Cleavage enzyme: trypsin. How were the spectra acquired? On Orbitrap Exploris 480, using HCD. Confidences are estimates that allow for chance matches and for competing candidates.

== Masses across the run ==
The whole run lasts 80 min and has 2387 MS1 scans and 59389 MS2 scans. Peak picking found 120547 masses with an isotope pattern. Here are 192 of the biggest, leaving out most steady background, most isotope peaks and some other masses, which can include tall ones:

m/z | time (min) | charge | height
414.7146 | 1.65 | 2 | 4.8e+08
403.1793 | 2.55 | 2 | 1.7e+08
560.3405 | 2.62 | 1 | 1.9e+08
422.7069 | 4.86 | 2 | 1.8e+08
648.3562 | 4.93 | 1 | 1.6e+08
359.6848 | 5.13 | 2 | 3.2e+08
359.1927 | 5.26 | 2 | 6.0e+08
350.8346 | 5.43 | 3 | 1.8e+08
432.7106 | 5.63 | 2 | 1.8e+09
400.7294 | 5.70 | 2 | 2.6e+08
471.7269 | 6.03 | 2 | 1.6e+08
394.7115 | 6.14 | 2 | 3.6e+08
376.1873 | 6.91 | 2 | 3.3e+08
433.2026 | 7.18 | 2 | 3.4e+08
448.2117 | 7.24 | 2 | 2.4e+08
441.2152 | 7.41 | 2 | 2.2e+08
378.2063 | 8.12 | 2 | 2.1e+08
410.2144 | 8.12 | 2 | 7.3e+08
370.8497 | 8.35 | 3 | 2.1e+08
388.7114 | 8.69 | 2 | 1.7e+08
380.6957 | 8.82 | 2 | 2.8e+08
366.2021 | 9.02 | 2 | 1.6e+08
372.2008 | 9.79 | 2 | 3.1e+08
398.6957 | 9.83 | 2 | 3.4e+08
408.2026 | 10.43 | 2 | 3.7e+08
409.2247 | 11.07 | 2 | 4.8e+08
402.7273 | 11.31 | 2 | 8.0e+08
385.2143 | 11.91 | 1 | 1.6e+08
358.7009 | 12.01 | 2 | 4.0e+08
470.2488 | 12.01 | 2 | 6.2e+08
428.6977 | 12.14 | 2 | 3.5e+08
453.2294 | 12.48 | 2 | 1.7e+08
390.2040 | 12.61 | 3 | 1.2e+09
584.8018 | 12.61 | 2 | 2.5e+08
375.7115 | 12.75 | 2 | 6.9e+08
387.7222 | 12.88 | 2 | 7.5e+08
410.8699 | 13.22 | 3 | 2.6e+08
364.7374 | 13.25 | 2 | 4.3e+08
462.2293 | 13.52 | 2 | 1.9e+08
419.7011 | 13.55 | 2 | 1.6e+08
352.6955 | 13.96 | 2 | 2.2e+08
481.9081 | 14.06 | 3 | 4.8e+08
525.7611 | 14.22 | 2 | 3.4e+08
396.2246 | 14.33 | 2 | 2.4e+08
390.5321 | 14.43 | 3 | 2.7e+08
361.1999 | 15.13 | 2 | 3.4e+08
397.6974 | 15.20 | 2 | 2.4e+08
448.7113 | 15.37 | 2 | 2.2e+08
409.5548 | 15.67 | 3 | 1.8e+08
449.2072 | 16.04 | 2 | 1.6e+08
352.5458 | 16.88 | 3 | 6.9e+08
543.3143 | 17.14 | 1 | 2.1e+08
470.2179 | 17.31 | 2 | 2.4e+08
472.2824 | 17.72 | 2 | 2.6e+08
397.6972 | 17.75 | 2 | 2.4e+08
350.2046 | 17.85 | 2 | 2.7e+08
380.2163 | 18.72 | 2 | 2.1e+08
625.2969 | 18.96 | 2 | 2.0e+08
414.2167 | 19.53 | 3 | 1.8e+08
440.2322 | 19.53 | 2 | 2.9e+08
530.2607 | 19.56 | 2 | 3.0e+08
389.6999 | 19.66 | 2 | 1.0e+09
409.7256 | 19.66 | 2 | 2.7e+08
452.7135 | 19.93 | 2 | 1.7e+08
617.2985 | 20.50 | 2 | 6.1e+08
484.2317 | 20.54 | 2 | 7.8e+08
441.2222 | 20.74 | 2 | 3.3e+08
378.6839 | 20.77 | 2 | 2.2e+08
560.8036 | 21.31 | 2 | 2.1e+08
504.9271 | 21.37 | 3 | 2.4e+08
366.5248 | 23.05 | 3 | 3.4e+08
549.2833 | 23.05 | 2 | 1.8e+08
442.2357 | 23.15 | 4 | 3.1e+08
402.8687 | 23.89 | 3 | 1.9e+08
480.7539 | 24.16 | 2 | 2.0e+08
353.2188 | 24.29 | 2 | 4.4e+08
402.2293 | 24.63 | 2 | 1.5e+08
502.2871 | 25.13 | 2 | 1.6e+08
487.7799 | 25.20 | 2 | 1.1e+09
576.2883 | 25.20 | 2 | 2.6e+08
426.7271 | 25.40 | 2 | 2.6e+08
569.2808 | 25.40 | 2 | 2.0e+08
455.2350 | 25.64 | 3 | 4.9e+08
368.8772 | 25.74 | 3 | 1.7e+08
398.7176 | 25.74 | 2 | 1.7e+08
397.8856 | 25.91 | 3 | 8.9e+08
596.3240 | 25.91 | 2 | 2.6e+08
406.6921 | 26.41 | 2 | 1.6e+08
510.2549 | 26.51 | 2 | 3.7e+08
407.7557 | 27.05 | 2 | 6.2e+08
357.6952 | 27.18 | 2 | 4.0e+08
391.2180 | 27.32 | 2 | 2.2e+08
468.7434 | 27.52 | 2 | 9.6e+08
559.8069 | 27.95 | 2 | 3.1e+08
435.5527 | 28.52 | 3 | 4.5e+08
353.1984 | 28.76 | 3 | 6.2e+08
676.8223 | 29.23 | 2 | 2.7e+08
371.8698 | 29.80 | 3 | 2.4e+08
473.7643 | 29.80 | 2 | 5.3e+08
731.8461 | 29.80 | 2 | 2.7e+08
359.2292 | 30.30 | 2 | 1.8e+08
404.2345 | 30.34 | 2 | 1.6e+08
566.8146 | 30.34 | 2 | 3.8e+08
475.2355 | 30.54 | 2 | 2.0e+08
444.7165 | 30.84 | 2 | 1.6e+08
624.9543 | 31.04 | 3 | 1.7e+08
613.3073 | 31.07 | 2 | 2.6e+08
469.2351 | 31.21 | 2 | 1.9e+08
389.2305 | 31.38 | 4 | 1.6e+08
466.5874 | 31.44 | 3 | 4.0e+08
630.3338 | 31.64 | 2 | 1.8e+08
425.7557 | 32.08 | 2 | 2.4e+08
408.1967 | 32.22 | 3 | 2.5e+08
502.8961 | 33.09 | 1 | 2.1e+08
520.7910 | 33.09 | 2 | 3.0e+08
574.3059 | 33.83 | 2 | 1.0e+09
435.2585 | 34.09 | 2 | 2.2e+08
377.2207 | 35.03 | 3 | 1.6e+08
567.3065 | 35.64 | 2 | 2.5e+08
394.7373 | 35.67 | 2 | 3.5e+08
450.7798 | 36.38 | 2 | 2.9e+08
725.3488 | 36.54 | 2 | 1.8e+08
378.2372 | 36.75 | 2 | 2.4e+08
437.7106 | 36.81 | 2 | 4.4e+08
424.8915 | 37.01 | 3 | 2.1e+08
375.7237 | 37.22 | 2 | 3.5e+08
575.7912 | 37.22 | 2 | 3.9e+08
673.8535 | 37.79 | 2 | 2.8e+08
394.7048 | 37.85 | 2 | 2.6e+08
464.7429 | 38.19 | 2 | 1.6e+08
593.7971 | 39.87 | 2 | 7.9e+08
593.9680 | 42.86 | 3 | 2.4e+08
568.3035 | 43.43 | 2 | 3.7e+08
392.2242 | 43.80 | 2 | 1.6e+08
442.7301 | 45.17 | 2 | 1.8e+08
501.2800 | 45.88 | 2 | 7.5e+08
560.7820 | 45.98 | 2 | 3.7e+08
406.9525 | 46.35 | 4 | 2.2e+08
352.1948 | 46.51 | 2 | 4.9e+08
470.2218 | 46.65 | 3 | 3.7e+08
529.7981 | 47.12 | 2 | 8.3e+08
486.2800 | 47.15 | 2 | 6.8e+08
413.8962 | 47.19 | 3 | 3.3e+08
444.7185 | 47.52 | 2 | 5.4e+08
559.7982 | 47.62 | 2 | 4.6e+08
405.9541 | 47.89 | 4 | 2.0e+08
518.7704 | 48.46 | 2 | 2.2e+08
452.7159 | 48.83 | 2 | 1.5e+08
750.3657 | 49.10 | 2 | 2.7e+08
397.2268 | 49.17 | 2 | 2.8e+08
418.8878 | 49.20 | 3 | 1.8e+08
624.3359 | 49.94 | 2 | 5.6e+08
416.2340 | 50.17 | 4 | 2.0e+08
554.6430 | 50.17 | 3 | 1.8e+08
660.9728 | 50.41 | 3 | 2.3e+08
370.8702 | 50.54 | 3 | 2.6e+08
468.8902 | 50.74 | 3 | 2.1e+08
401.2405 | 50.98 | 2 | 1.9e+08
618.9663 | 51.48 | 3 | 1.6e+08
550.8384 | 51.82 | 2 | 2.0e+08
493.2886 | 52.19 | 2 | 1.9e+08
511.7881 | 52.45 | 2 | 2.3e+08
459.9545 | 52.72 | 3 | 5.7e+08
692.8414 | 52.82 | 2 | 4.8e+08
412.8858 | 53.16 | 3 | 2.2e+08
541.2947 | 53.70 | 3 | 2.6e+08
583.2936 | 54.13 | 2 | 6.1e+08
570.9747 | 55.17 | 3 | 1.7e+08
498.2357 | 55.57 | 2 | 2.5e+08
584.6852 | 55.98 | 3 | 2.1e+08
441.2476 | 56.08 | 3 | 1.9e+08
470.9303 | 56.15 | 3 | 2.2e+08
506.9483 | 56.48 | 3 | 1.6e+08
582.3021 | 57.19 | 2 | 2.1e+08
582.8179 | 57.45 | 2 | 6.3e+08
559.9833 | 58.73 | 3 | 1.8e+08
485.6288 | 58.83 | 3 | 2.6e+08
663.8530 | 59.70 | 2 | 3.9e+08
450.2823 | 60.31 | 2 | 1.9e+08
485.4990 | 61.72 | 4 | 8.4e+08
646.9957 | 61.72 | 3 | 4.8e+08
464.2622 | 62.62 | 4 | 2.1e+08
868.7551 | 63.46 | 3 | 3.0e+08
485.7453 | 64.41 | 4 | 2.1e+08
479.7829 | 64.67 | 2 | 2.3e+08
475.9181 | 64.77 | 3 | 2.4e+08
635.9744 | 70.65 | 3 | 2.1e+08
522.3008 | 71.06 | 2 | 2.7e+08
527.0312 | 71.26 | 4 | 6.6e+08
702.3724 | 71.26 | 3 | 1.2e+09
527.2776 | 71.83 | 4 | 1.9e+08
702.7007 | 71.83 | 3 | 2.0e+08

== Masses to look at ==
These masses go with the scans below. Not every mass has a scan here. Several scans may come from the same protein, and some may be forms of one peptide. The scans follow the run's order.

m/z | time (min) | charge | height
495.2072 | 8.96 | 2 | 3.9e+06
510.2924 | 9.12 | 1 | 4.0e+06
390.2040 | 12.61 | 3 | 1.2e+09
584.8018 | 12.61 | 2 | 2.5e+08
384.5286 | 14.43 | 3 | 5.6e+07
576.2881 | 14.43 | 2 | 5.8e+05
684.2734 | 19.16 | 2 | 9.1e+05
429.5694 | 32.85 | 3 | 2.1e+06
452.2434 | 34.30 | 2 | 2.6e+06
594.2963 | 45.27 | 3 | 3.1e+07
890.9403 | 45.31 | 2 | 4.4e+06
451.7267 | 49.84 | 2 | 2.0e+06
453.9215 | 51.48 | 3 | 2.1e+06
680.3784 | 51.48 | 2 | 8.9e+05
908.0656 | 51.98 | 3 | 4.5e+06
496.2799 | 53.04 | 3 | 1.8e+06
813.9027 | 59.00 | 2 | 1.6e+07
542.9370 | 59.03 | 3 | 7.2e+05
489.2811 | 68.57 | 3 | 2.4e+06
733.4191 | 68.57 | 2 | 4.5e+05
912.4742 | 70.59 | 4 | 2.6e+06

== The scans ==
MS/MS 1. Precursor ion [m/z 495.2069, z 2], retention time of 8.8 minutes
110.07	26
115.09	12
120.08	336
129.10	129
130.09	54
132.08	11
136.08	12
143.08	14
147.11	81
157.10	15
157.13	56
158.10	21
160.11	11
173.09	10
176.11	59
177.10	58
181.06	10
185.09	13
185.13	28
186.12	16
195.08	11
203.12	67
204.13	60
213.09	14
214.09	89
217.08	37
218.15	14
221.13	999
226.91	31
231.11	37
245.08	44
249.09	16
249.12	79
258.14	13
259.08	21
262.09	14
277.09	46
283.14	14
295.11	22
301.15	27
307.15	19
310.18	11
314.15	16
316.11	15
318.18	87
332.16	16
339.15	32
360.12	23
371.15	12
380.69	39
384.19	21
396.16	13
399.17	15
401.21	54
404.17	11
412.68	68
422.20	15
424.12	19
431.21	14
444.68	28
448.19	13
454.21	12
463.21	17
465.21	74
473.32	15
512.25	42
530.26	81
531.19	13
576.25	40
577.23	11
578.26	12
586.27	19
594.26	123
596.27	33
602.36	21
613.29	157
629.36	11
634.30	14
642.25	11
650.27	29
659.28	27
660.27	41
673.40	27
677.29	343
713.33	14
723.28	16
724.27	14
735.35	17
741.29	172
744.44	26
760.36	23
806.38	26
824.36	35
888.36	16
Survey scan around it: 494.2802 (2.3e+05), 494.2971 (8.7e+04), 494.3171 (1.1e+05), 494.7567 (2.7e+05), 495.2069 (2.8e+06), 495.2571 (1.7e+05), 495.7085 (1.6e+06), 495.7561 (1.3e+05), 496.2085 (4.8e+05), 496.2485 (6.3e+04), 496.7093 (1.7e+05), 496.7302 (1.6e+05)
Match: TFM[+15.9949]EM[+15.9949]NGK - 99%
Fragment assignments:
120.08: immonium F
129.10: y1-H2O+
130.09: y1-NH3+
147.11: y1+
186.12: y2-H2O+
204.13: y2+
221.13: a2+
231.11: b2-H2O+
249.09: internal M[+15.9949]E-CO
249.12: b2+
259.08: internal M[+15.9949]E-H2O
262.09: internal M[+15.9949]N
277.09: internal M[+15.9949]E
295.11: internal FM[+15.9949]
301.15: y3-NH3+
318.18: y3+
332.16: b3-CH4SO+
339.15: y6-CH4SO++
371.15: y6++
396.16: b3+
401.21: y4-CH4SO+
412.68: y7-CH4SO++
424.12: internal M[+15.9949]EM[+15.9949]
444.68: y7++
448.19: y4-NH3+
463.21: precursor-CH4SO++
465.21: y4+
530.26: y5-CH4SO+
576.25: y5-H2O+
577.23: y5-NH3+
594.26: y5+
677.29: y6-CH4SO+
723.28: y6-H2O+
724.27: y6-NH3+
741.29: y6+
824.36: y7-CH4SO+
888.36: y7+

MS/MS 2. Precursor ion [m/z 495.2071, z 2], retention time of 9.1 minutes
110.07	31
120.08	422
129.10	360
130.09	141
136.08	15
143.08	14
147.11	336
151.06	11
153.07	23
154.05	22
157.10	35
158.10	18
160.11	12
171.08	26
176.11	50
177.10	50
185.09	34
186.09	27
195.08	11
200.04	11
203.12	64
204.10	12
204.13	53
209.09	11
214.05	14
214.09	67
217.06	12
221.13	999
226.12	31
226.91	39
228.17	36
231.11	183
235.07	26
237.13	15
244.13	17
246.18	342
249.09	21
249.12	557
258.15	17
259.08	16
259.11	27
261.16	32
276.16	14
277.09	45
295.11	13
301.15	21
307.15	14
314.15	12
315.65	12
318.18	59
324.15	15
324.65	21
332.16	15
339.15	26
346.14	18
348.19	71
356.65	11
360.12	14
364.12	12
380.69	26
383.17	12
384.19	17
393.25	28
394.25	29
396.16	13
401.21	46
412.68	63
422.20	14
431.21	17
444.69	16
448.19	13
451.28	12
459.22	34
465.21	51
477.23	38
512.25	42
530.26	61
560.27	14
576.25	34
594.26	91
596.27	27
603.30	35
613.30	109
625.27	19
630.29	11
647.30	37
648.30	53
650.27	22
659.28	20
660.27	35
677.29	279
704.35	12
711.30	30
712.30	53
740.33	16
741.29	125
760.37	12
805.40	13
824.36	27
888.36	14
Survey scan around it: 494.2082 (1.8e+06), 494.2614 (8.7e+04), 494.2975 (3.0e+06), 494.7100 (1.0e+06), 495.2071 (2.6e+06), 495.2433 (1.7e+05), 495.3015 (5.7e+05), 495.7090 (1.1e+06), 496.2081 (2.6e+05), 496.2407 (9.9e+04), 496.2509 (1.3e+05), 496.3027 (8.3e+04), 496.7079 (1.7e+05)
Same precursor as scan 1 and at about the same time. The peaks in common include that scan's b3+, y1+, y2+, y3+, y4+, y5+, y6+ and y7+.
Match: TFM[+15.9949]EM[+15.9949]NGK - 99%
Fragment assignments:
120.08: immonium F
129.10: y1-H2O+
130.09: y1-NH3+
147.11: y1+
204.13: y2+
221.13: a2+
231.11: b2-H2O+
249.09: internal M[+15.9949]E-CO
249.12: b2+
259.08: internal M[+15.9949]E-H2O
277.09: internal M[+15.9949]E
295.11: internal FM[+15.9949]
301.15: y3-NH3+
318.18: y3+
332.16: b3-CH4SO+
396.16: b3+
401.21: y4-CH4SO+
448.19: y4-NH3+
465.21: y4+
530.26: y5-CH4SO+
576.25: y5-H2O+
594.26: y5+
677.29: y6-CH4SO+
741.29: y6+
824.36: y7-CH4SO+
888.36: y7+

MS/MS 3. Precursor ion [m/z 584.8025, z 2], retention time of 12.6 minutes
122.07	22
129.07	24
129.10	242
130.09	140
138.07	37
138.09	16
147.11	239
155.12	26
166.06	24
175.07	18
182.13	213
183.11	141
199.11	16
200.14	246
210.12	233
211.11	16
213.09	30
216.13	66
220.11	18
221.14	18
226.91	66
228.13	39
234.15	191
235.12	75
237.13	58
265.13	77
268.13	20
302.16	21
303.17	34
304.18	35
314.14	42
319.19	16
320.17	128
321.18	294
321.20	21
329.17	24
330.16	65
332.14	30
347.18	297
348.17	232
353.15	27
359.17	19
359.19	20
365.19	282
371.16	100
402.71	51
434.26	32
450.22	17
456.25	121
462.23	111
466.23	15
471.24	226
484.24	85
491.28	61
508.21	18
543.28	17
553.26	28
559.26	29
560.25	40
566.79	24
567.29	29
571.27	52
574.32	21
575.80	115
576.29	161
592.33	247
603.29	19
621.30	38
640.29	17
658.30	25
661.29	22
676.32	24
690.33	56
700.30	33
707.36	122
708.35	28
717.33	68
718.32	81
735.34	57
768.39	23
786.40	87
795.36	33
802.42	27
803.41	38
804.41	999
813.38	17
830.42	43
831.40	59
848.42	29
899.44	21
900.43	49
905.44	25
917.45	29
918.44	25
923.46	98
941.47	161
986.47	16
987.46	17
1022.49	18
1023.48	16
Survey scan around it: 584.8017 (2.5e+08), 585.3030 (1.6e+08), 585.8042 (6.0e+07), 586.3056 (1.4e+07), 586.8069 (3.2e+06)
Match: QVHPDTGISSK - 99%
Fragment assignments:
129.10: y1-H2O+
130.09: y1-NH3+
147.11: y1+
175.07: internal SS
200.14: a2+
210.12: b2-H2O+
211.11: b2-NH3+
213.09: internal PD
216.13: y2-H2O+
228.13: b2+
234.15: y2+
235.12: internal HP
237.13: internal VH
303.17: y3-H2O+
314.14: internal PDT
321.18: y3+
347.18: b3-H2O+
348.17: b3-NH3+
359.17: b7-H2O++
359.19: internal TGIS
365.19: b3+
371.16: internal PDTG
402.71: y8++
434.26: y4+
462.23: y9-H2O++
471.24: y9++
484.24: internal PDTGI
491.28: y5+
559.26: b5-H2O+
560.25: b5-NH3+
571.27: internal PDTGIS
574.32: y6-H2O+
575.80: precursor-H2O++
576.29: precursor-NH3++
592.33: y6+
661.29: b6-NH3+
690.33: y7-NH3+
707.36: y7+
717.33: b7-H2O+
718.32: b7-NH3+
735.34: b7+
786.40: y8-H2O+
804.41: y8+
830.42: b8-H2O+
831.40: b8-NH3+
848.42: b8+
917.45: b9-H2O+
918.44: b9-NH3+
923.46: y9-H2O+
941.47: y9+
1022.49: b10+

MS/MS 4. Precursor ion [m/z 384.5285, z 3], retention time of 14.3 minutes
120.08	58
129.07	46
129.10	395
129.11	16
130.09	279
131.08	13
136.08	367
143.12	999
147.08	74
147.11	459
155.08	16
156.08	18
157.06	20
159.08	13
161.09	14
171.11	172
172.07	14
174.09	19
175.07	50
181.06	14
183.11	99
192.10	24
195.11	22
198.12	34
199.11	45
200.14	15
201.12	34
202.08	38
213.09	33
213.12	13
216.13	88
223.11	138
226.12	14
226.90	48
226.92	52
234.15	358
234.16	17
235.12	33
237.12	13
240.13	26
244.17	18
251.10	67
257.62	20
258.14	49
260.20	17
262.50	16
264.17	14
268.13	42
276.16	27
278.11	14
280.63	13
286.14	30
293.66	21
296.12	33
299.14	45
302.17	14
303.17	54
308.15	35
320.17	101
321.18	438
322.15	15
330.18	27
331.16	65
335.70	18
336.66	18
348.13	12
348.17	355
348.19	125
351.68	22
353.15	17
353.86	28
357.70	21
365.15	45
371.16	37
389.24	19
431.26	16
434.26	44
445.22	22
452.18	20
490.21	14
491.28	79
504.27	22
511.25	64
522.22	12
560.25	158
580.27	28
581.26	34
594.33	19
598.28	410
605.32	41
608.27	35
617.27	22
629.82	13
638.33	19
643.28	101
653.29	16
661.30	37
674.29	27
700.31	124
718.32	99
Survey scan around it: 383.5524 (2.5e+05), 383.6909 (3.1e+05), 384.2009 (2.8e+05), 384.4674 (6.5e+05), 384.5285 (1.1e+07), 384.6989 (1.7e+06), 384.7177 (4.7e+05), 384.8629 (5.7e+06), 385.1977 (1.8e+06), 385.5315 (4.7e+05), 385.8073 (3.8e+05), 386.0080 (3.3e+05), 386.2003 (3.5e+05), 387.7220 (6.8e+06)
Against scan 3, the neutral mass is about 17.03 Da lighter. Recurring here: scan 3's y1+, y2+, y3+, y4+ and y5+. Shifted by that mass: that scan's b3+ to 348.17, b7+ to 718.32.
Match: [-17.0265]-QVHPDTGISSK - 99%
Fragment assignments:
129.10: y1-H2O+
130.09: y1-NH3+
147.11: y1+
161.09: y3++
183.11: a2+
216.13: y2-H2O+
234.15: y2+
240.13: internal GIS-H2O
258.14: internal GIS
280.63: b5++
303.17: y3-H2O+
320.17: a3+
321.18: y3+
322.15: b6-H2O++
348.17: b3+
371.16: internal PDTG
434.26: y4+
445.22: b4+
491.28: y5+
560.25: b5+
643.28: b6-H2O+
661.30: b6+
700.31: b7-H2O+
718.32: b7+

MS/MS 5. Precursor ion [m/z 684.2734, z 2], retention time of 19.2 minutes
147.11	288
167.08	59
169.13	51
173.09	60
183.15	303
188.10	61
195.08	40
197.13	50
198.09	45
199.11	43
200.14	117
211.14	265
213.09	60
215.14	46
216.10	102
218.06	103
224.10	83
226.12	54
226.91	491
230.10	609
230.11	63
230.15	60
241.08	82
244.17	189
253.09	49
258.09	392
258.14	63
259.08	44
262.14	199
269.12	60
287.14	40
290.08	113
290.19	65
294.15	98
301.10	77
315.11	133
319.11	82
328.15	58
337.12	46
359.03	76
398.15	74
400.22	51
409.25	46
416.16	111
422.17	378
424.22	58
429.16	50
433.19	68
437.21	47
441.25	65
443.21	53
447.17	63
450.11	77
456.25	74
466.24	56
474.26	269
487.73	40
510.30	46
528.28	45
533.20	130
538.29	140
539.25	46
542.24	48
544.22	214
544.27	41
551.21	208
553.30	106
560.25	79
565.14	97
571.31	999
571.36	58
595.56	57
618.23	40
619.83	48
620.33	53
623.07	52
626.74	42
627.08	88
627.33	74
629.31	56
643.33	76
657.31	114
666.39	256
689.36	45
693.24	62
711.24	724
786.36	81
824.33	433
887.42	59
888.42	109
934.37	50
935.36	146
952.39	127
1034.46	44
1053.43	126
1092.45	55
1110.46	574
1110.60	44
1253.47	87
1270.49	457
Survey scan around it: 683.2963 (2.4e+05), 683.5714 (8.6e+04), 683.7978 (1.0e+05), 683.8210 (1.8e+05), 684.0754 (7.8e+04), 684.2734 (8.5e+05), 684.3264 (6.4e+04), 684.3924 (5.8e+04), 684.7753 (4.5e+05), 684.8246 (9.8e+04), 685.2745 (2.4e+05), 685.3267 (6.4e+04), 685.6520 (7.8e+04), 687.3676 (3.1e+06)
Match: PC[+57.0215]GTQIC[+57.0215]EC[+57.0215]DK - 99%
Fragment assignments:
147.11: y1+
218.06: internal C[+57.0215]G
230.10: a2+
230.11: internal TQ
258.09: b2+
262.14: y2+
269.12: internal GTQ-H2O
287.14: internal GTQ
290.08: internal C[+57.0215]E
301.10: internal C[+57.0215]GT-H2O
315.11: b3+
319.11: internal C[+57.0215]GT
398.15: b4-H2O+
400.22: internal GTQI
416.16: b4+
422.17: y3+
447.17: internal C[+57.0215]GTQ
450.11: internal C[+57.0215]EC[+57.0215]
533.20: y4-H2O+
544.22: b5+
551.21: y4+
565.14: internal C[+57.0215]EC[+57.0215]D
626.74: y10-H2O++
693.24: y5-H2O+
711.24: y5+
824.33: y6+
934.37: y7-H2O+
935.36: y7-NH3+
952.39: y7+
1053.43: y8+
1092.45: y9-H2O+
1110.46: y9+
1270.49: y10+

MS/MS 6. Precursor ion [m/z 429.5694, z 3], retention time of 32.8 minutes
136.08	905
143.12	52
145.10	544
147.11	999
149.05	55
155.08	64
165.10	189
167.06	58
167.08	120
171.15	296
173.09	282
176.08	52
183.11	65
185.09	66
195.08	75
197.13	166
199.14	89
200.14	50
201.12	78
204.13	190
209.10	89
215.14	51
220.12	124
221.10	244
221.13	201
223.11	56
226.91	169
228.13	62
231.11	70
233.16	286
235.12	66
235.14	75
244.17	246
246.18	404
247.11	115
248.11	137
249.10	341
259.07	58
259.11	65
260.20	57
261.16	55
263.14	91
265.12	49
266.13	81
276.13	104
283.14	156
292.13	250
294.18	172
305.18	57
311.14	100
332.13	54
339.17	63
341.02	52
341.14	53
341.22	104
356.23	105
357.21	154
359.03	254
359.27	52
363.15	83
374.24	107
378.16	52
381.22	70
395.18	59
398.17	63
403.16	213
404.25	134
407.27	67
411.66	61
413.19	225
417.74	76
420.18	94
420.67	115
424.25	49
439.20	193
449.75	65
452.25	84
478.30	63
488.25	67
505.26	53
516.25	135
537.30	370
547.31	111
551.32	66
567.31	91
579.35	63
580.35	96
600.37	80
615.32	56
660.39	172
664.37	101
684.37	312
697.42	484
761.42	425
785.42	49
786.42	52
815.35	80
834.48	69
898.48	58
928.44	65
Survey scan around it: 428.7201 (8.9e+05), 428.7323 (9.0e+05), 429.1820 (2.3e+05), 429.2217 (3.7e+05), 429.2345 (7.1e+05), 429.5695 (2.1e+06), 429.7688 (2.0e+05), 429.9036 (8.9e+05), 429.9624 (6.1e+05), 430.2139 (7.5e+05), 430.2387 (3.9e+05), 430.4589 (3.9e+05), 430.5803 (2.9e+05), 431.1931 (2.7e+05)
Match: LFQHPSM[+15.9949]AIVK - 80%
Fragment assignments:
147.11: y1+
233.16: a2+
246.18: y2+
261.16: b2+
359.27: y3+
381.22: y7++
417.74: y8-CH4SO++
449.75: y8++
505.26: y9-NH3++
600.37: y6-CH4SO+
664.37: y6+
697.42: y7-CH4SO+
761.42: y7+
834.48: y8-CH4SO+
898.48: y8+
928.44: b8+

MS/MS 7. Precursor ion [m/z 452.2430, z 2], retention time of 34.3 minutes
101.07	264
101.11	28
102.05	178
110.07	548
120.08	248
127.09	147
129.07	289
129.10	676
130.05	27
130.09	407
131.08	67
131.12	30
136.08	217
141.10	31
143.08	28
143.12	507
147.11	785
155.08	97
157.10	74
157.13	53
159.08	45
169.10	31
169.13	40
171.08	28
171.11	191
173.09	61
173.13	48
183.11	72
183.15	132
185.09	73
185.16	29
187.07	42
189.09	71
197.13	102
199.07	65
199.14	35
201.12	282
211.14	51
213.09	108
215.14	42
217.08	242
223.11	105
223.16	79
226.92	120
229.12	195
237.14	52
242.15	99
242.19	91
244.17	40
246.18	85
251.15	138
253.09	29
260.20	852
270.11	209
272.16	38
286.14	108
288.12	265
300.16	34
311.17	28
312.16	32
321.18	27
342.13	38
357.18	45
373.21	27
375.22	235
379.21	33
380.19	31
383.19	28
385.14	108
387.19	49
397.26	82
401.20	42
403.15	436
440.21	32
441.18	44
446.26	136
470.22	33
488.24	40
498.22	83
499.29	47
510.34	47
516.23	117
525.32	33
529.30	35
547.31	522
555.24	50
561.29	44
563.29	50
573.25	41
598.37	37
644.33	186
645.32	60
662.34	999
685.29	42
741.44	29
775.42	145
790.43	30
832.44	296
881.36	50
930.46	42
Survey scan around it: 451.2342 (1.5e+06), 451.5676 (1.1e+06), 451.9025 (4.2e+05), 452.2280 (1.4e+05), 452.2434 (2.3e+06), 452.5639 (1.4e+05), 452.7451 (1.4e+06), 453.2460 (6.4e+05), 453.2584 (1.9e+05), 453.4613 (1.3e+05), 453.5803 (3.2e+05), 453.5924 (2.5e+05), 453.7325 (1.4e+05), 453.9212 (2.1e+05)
Match: QLTDADLK - 99%
Fragment assignments:
101.07: a1+
101.11: immonium K
129.10: y1-H2O+
130.09: y1-NH3+
147.11: y1+
242.15: b2+
242.19: y2-H2O+
260.20: y2+
270.11: internal TDA-H2O
288.12: internal TDA
300.16: internal ADL
375.22: y3+
379.21: y7-H2O++
401.20: internal LTDA
403.15: internal TDAD
440.21: b4-H2O+
446.26: y4+
561.29: y5+
644.33: y6-H2O+
662.34: y6+
775.42: y7+

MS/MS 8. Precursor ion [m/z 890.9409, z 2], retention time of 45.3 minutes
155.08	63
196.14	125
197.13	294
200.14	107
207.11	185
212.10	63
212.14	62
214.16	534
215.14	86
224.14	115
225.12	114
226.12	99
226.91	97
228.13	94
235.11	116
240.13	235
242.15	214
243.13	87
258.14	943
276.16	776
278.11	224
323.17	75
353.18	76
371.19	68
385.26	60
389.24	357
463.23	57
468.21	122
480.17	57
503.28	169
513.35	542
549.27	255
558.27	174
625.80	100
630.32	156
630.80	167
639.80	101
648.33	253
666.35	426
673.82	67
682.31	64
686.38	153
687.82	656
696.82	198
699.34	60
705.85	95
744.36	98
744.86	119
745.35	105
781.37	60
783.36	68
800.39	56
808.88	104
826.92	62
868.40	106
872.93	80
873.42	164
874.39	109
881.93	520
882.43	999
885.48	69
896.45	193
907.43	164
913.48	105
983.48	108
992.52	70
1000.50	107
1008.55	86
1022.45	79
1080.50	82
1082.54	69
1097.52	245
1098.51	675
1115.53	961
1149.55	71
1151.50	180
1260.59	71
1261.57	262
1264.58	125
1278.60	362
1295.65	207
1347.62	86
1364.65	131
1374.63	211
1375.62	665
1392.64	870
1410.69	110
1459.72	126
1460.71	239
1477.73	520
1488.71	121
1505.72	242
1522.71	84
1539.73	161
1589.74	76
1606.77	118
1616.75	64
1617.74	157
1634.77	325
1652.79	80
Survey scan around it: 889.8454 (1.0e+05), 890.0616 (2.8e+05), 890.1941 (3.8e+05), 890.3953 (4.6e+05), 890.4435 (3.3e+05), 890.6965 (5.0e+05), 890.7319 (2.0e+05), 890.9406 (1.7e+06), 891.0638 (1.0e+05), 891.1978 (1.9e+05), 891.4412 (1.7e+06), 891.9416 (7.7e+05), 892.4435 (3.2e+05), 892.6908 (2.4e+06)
Match: QLEDGRTLSDYNIQ[+0.9840]K - 99%
Fragment assignments:
197.13: internal TL-H2O
200.14: internal NI-CO
214.16: a2+
215.14: internal TL
224.14: b2-H2O+
225.12: b2-NH3+
228.13: internal NI
242.15: b2+
243.13: internal LE
258.14: y2-H2O+
276.16: y2+
278.11: internal YN
353.18: b3-H2O+
371.19: b3+
389.24: y3+
468.21: b4-H2O+
480.17: internal SDYN
503.28: y4+
549.27: b10-H2O++
558.27: b10++
630.80: b11-H2O++
639.80: b11++
648.33: y11++
666.35: y5+
682.31: b6-NH3+
687.82: b12-H2O++
696.82: b12++
699.34: b6+
705.85: y12++
744.36: b13-H2O++
744.86: b13-NH3++
781.37: y6+
783.36: b7-NH3+
800.39: b7+
808.88: b14-H2O++
826.92: y14++
868.40: y7+
881.93: precursor-H2O++
882.43: precursor-NH3++
885.48: a8+
896.45: b8-NH3+
913.48: b8+
983.48: b9-NH3+
1000.50: b9+
1082.54: y9+
1097.52: b10-H2O+
1098.51: b10-NH3+
1115.53: b10+
1260.59: b11-H2O+
1261.57: b11-NH3+
1278.60: b11+
1295.65: y11+
1364.65: a12+
1374.63: b12-H2O+
1375.62: b12-NH3+
1392.64: b12+
1410.69: y12+
1477.73: a13+
1488.71: b13-NH3+
1505.72: b13+
1522.71: y13-NH3+
1539.73: y13+
1606.77: a14+
1616.75: b14-H2O+
1617.74: b14-NH3+
1634.77: b14+

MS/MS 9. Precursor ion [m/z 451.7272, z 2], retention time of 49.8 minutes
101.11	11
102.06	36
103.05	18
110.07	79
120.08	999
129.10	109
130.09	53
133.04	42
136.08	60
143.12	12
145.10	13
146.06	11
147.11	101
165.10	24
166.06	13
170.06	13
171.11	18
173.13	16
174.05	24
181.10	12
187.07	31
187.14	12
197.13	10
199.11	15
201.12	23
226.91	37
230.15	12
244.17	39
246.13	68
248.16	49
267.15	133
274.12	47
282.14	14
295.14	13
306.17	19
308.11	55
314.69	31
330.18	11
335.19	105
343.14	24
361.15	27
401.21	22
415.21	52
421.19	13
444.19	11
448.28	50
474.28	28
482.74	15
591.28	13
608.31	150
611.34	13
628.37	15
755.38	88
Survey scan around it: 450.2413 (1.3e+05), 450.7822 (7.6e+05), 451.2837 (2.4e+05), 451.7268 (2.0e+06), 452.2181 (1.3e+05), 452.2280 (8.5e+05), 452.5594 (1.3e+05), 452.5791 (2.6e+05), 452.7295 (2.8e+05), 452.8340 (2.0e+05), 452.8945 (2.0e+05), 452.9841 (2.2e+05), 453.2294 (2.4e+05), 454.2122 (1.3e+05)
Match: FFC[+57.0215]LSTK - 98%
Fragment assignments:
101.11: immonium K
120.08: immonium F
129.10: y1-H2O+
130.09: y1-NH3+
133.04: immonium C(cam)
147.11: y1+
173.13: internal LS-CO
201.12: internal LS
230.15: y2-H2O+
246.13: internal C[+57.0215]L-CO
248.16: y2+
267.15: a2+
274.12: internal C[+57.0215]L
295.14: b2+
308.11: internal FC[+57.0215]
335.19: y3+
343.14: internal C[+57.0215]LS-H2O
361.15: internal C[+57.0215]LS
421.19: internal FC[+57.0215]L
448.28: y4+
591.28: y5-NH3+
608.31: y5+
755.38: y6+

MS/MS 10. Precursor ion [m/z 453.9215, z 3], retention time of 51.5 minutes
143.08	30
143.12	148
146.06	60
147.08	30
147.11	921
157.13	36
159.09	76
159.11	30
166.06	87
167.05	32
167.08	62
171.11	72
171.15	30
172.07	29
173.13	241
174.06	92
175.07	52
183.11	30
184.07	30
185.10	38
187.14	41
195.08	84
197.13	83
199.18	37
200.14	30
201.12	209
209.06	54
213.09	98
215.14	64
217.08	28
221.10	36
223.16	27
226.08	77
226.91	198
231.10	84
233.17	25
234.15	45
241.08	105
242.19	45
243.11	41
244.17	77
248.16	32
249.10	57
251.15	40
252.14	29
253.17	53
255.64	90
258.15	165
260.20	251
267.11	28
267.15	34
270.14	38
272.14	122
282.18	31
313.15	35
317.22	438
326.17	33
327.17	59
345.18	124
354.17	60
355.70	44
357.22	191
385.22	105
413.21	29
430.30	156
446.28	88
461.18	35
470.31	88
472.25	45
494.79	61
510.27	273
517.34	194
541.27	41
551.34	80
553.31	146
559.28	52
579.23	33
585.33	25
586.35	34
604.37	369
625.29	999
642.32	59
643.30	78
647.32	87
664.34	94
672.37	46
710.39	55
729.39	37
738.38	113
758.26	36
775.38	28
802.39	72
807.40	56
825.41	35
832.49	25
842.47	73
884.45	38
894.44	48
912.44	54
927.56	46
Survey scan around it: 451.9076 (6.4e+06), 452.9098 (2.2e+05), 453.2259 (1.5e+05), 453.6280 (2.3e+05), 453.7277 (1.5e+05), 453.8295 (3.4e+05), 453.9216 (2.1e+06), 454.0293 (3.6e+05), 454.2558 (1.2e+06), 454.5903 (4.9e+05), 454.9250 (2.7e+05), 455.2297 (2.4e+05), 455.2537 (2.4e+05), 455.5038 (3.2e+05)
Match: EQ[+0.9840]LRDISSIGLK - 98%
Fragment assignments:
143.12: internal IG-CO
147.08: internal SS-CO
147.11: y1+
159.11: y3++
171.11: internal IG
173.13: internal IS-CO
175.07: internal SS
183.11: internal IS-H2O
201.12: internal IS
231.10: a2+
241.08: b2-H2O+
242.19: y2-H2O+
255.64: b4-H2O++
258.15: internal SIG
260.20: y2+
272.14: internal RD
313.15: b5-H2O++
317.22: y3+
345.18: internal SSIG
354.17: b3-H2O+
385.22: internal LRD
413.21: b7-H2O++
430.30: y4+
472.25: internal RDIS
494.79: y9++
510.27: b4-H2O+
517.34: y5+
551.34: y10++
586.35: y6-H2O+
604.37: y6+
625.29: b5-H2O+
643.30: b5+
738.38: b6-H2O+
825.41: b7-H2O+
832.49: y8+
912.44: b8-H2O+

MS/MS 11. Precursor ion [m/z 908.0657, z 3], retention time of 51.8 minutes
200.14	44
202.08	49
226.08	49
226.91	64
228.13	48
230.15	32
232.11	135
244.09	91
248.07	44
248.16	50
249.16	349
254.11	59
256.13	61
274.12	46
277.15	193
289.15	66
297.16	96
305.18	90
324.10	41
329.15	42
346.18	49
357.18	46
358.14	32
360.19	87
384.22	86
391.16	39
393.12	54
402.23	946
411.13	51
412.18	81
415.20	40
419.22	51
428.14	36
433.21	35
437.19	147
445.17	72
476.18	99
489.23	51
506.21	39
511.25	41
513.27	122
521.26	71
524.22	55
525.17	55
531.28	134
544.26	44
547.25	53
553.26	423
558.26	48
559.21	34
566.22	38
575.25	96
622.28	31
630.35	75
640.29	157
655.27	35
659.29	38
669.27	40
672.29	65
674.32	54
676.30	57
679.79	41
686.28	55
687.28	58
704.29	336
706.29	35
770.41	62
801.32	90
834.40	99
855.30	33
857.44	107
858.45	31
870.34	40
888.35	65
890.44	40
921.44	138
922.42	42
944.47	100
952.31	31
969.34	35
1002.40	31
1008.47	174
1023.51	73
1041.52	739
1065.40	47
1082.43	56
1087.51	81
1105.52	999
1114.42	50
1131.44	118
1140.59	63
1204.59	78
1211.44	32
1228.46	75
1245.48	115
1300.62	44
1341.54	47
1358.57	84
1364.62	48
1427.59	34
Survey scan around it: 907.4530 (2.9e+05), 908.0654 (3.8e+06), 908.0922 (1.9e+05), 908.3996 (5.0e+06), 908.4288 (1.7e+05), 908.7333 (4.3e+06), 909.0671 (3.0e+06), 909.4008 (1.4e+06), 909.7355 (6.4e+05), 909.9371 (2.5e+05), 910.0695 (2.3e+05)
Match: LYC[+57.0215]SYNSNENLC[+57.0215]VPSSGM[+15.9949]VEPGTK - 99%
Fragment assignments:
200.14: internal NL-CO
202.08: internal NS
226.08: internal NE-H2O
228.13: internal NL
230.15: y2-H2O+
244.09: internal NE
248.07: internal C[+57.0215]S
248.16: y2+
249.16: a2+
256.13: internal PGT
274.12: internal LC[+57.0215]
277.15: b2+
305.18: y3+
324.10: internal YC[+57.0215]
329.15: internal PSSG
357.18: internal ENL
358.14: internal NEN
384.22: y4-H2O+
391.16: internal SGM[+15.9949]V
393.12: internal YC[+57.0215]S-H2O
402.23: y4+
411.13: internal YC[+57.0215]S
437.19: b3+
445.17: internal NSNE
476.18: internal PSSGM[+15.9949]
506.21: b4-H2O+
513.27: y5-H2O+
521.26: y11-CH4SO++
524.22: b4+
525.17: internal C[+57.0215]SYN
531.28: y5+
544.26: y11-H2O++
553.26: y11++
575.25: internal PSSGM[+15.9949]V
630.35: y6+
659.29: a5+
669.27: b5-H2O+
687.28: b5+
770.41: y8-CH4SO+
801.32: b6+
834.40: y8+
857.44: y9-CH4SO+
870.34: b7-H2O+
888.35: b7+
921.44: y9+
944.47: y10-CH4SO+
1002.40: b8+
1008.47: y10+
1041.52: y11-CH4SO+
1087.51: y11-H2O+
1105.52: y11+
1114.42: b9-NH3+
1131.44: b9+
1140.59: y12-CH4SO+
1204.59: y12+
1228.46: b10-NH3+
1245.48: b10+
1300.62: y13-CH4SO+
1341.54: b11-NH3+
1358.57: b11+
1364.62: y13+

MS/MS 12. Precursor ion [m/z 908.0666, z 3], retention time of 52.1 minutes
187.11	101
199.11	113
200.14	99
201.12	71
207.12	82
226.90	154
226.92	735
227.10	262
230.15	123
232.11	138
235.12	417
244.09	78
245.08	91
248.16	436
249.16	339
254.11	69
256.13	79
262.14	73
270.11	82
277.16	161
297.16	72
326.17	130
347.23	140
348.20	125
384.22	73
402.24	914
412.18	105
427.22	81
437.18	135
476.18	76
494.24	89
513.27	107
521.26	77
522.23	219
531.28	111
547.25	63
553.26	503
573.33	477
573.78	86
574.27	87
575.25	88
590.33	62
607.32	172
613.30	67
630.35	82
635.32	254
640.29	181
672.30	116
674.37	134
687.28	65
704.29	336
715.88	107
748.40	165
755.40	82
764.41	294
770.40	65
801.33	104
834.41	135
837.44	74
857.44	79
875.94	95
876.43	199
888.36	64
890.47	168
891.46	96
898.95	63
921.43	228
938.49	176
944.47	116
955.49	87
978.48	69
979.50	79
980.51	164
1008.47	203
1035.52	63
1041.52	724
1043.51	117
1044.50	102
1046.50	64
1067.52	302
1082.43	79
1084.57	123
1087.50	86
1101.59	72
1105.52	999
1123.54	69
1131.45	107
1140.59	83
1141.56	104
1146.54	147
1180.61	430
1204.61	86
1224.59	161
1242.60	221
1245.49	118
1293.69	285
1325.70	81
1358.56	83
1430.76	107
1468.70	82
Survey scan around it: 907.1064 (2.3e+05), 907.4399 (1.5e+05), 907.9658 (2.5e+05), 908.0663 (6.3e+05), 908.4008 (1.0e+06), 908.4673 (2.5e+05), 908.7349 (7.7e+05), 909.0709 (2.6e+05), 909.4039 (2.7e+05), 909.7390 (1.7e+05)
Same precursor as scan 11 and at about the same time. The peaks in common include scan 11's y5+, y6+, y8+, y9+, y10+, y11+, y11++ and y12+.
Match: LYC[+57.0215]SYNSNENLC[+57.0215]VPSSGM[+15.9949]VEPGTK - 99%
Fragment assignments:
230.15: y2-H2O+
248.16: y2+
249.16: a2+
256.13: internal PGT
277.16: b2+
326.17: internal VEP
384.22: y4-H2O+
402.24: y4+
437.18: b3+
476.18: internal PSSGM[+15.9949]
513.27: y5-H2O+
521.26: y11-CH4SO++
531.28: y5+
553.26: y11++
575.25: internal PSSGM[+15.9949]V
630.35: y6+
687.28: b5+
770.40: y8-CH4SO+
801.33: b6+
834.41: y8+
857.44: y9-CH4SO+
888.36: b7+
921.43: y9+
944.47: y10-CH4SO+
1008.47: y10+
1041.52: y11-CH4SO+
1087.50: y11-H2O+
1105.52: y11+
1131.45: b9+
1140.59: y12-CH4SO+
1204.61: y12+
1245.49: b10+
1358.56: b11+

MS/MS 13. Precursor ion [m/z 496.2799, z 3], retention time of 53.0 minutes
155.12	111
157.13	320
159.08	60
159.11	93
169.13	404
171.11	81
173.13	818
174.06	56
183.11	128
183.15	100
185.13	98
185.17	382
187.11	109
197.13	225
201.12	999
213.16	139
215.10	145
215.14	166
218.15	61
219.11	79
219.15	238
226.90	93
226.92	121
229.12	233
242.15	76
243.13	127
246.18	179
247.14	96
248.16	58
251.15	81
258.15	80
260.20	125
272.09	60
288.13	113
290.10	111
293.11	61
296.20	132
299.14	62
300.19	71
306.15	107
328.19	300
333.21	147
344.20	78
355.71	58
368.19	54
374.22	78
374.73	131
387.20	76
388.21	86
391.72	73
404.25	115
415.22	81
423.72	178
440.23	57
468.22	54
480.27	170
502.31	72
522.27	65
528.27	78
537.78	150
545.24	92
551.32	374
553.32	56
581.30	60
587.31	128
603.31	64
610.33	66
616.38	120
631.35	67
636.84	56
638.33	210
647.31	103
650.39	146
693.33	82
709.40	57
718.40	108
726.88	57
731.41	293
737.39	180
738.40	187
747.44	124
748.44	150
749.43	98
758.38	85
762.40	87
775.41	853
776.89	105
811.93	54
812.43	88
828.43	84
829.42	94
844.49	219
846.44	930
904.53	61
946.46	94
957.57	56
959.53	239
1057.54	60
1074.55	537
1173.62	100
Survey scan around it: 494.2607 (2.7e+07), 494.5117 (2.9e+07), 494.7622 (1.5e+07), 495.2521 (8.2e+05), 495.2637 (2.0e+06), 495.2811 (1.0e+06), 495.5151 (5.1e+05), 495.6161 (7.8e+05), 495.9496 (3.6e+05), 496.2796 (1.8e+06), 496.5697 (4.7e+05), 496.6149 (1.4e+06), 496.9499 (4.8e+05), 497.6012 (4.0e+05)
Match: EVLQGLAYLHSQK via the M+1 peak - 25%
Fragment assignments:
201.12: a2+
229.12: b2+
242.15: internal GLA
258.15: y2-NH3+
388.21: y6++
423.72: y7++
480.27: y8++
758.38: y6-NH3+
775.41: y6+
828.43: y7-H2O+
829.42: y7-NH3+
846.44: y7+
959.53: y8+

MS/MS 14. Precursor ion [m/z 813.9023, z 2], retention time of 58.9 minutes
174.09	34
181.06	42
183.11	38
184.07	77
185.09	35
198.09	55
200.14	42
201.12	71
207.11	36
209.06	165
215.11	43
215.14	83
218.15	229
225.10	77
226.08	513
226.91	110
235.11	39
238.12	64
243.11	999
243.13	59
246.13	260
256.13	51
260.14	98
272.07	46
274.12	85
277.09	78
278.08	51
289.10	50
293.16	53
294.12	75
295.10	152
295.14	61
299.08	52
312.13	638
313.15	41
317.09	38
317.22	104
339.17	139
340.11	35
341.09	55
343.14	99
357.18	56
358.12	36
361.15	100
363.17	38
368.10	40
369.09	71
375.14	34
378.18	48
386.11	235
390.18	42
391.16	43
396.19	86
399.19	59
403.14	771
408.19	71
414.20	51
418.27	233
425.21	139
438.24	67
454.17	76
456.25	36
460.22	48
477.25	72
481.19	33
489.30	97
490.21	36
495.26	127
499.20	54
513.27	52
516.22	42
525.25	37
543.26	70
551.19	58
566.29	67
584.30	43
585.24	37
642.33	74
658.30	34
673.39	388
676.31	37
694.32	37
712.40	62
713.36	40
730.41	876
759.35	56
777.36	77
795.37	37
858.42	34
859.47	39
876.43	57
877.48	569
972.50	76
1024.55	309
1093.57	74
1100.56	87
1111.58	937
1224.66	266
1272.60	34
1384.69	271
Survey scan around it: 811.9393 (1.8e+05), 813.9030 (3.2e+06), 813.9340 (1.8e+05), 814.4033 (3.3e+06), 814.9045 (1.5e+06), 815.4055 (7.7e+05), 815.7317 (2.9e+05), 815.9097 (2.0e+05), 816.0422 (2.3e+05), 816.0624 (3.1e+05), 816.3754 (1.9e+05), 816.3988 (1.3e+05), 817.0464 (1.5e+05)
Match: NQC[+57.0215]ISFFGPSATVAK - 99%
Fragment assignments:
185.09: internal PS
200.14: y2-H2O+
201.12: y2-NH3+
207.11: internal SF-CO
215.11: a2+
218.15: y2+
225.10: b2-H2O+
226.08: b2-NH3+
235.11: internal SF
238.12: internal PSA-H2O
243.11: b2+
246.13: internal C[+57.0215]I-CO
256.13: internal PSA
274.12: internal C[+57.0215]I
289.10: internal QC[+57.0215]
313.15: internal GPSA
317.22: y3+
343.14: internal C[+57.0215]IS-H2O
357.18: internal PSAT
361.15: internal C[+57.0215]IS
375.14: a3+
386.11: b3-NH3+
403.14: b3+
418.27: y4+
456.25: internal PSATV
489.30: y5+
495.26: internal ISFF
499.20: b4-NH3+
516.22: b4+
585.24: b5-H2O+
673.39: y7+
712.40: y8-H2O+
730.41: y8+
859.47: y9-H2O+
877.48: y9+
1024.55: y10+
1093.57: y11-H2O+
1111.58: y11+
1224.66: y12+
1384.69: y13+

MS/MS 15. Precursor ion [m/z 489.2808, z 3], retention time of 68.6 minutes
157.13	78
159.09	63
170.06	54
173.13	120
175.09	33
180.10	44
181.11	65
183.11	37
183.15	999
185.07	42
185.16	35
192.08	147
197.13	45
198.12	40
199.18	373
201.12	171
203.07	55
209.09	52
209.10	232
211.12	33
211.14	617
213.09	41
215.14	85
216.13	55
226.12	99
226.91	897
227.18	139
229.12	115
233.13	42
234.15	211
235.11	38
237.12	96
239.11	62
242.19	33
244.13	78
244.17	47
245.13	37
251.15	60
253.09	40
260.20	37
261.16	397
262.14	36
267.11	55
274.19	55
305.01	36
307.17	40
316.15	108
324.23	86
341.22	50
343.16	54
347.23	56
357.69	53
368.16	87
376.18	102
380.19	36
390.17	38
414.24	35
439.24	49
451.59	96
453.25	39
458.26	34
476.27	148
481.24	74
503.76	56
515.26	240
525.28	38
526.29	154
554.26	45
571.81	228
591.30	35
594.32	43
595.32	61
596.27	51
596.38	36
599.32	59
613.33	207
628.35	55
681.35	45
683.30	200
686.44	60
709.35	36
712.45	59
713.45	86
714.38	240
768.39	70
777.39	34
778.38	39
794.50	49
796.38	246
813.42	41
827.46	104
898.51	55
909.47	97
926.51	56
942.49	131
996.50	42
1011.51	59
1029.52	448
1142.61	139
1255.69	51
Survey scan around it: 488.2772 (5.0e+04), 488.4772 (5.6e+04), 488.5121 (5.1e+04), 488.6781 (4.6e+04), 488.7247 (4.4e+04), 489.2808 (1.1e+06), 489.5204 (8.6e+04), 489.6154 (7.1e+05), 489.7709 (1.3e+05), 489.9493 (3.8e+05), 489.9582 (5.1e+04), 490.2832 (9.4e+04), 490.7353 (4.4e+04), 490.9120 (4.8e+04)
Match: IPLLSDLTHQ[+0.9840]ISK - 99%
Fragment assignments:
183.15: a2+
211.14: b2+
216.13: y2-H2O+
234.15: y2+
307.17: y5++
316.15: internal LSD
324.23: b3+
347.23: y3+
357.69: y6++
368.16: internal THQ[+0.9840]
380.19: internal HQ[+0.9840]I
414.24: y7++
451.59: y12+++
458.26: y4-H2O+
476.27: y4+
481.24: internal LTHQ[+0.9840]
515.26: y9++
526.29: internal PLLSD
571.81: y10++
595.32: y5-H2O+
613.33: y5+
628.35: y11++
714.38: y6+
827.46: y7+
942.49: y8+
1011.51: y9-H2O+
1029.52: y9+
1142.61: y10+
1255.69: y11+

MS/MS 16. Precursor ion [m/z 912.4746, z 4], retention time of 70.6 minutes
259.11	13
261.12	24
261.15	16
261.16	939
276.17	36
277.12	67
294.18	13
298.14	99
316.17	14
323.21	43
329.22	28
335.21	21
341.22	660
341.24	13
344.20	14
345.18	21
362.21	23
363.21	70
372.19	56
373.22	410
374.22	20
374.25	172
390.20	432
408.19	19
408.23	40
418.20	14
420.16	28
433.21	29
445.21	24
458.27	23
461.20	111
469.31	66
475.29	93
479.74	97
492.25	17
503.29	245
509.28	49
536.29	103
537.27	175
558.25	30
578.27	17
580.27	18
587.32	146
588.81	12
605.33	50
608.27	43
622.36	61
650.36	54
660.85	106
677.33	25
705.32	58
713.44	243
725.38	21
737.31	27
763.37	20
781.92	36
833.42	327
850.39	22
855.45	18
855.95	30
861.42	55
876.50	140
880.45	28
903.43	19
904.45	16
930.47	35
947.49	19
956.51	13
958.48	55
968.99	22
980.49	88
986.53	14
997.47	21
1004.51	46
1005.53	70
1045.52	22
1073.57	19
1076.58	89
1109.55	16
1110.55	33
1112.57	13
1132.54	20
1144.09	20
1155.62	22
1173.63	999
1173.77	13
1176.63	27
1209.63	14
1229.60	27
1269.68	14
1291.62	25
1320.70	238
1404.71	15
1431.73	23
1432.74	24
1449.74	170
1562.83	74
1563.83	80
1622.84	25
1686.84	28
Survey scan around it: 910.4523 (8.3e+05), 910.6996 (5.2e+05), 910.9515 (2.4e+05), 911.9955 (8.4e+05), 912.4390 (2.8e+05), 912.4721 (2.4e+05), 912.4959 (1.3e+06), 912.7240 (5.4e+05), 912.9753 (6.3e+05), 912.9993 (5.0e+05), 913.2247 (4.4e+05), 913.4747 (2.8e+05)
Match: DIM[+15.9949]LIRLDSPVSNSEHIAPLSLPSSPPSVGSVC[+57.0215]R - 90%
Fragment assignments:
261.12: y4++
479.74: y9++
578.27: y5+
677.33: y6+
855.95: y17++
861.42: y8+
903.43: b16-H2O++
958.48: y9+
968.99: b17++
986.53: b8+
1004.51: b18++
1045.52: y10+
1073.57: b9+
1132.54: y11+
1144.09: b21-H2O++
1209.63: b22++
1229.60: y12+
1269.68: b11+
1563.83: b30++
1622.84: y16-NH3+
1686.84: b15+

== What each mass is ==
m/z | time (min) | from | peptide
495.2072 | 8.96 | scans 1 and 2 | TFM[+15.9949]EM[+15.9949]NGK
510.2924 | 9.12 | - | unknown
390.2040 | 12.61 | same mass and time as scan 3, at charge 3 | QVHPDTGISSK
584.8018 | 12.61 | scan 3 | QVHPDTGISSK
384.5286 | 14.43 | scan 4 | [-17.0265]-QVHPDTGISSK
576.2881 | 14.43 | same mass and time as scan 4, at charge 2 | [-17.0265]-QVHPDTGISSK
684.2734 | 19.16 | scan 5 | PC[+57.0215]GTQIC[+57.0215]EC[+57.0215]DK
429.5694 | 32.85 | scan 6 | LFQHPSM[+15.9949]AIVK (uncertain)
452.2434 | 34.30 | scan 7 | QLTDADLK
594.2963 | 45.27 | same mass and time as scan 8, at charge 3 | QLEDGRTLSDYNIQ[+0.9840]K
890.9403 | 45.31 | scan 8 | QLEDGRTLSDYNIQ[+0.9840]K
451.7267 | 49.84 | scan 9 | FFC[+57.0215]LSTK
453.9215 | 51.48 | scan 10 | EQ[+0.9840]LRDISSIGLK
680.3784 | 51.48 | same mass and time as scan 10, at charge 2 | EQ[+0.9840]LRDISSIGLK
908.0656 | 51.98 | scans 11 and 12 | LYC[+57.0215]SYNSNENLC[+57.0215]VPSSGM[+15.9949]VEPGTK
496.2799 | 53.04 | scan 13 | EVLQGLAYLHSQK via the M+1 peak (only a guess)
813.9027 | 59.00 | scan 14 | NQC[+57.0215]ISFFGPSATVAK
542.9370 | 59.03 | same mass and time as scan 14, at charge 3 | NQC[+57.0215]ISFFGPSATVAK
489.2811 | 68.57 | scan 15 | IPLLSDLTHQ[+0.9840]ISK
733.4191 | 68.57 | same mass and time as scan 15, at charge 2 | IPLLSDLTHQ[+0.9840]ISK
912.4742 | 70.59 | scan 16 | DIM[+15.9949]LIRLDSPVSNSEHIAPLSLPSSPPSVGSVC[+57.0215]R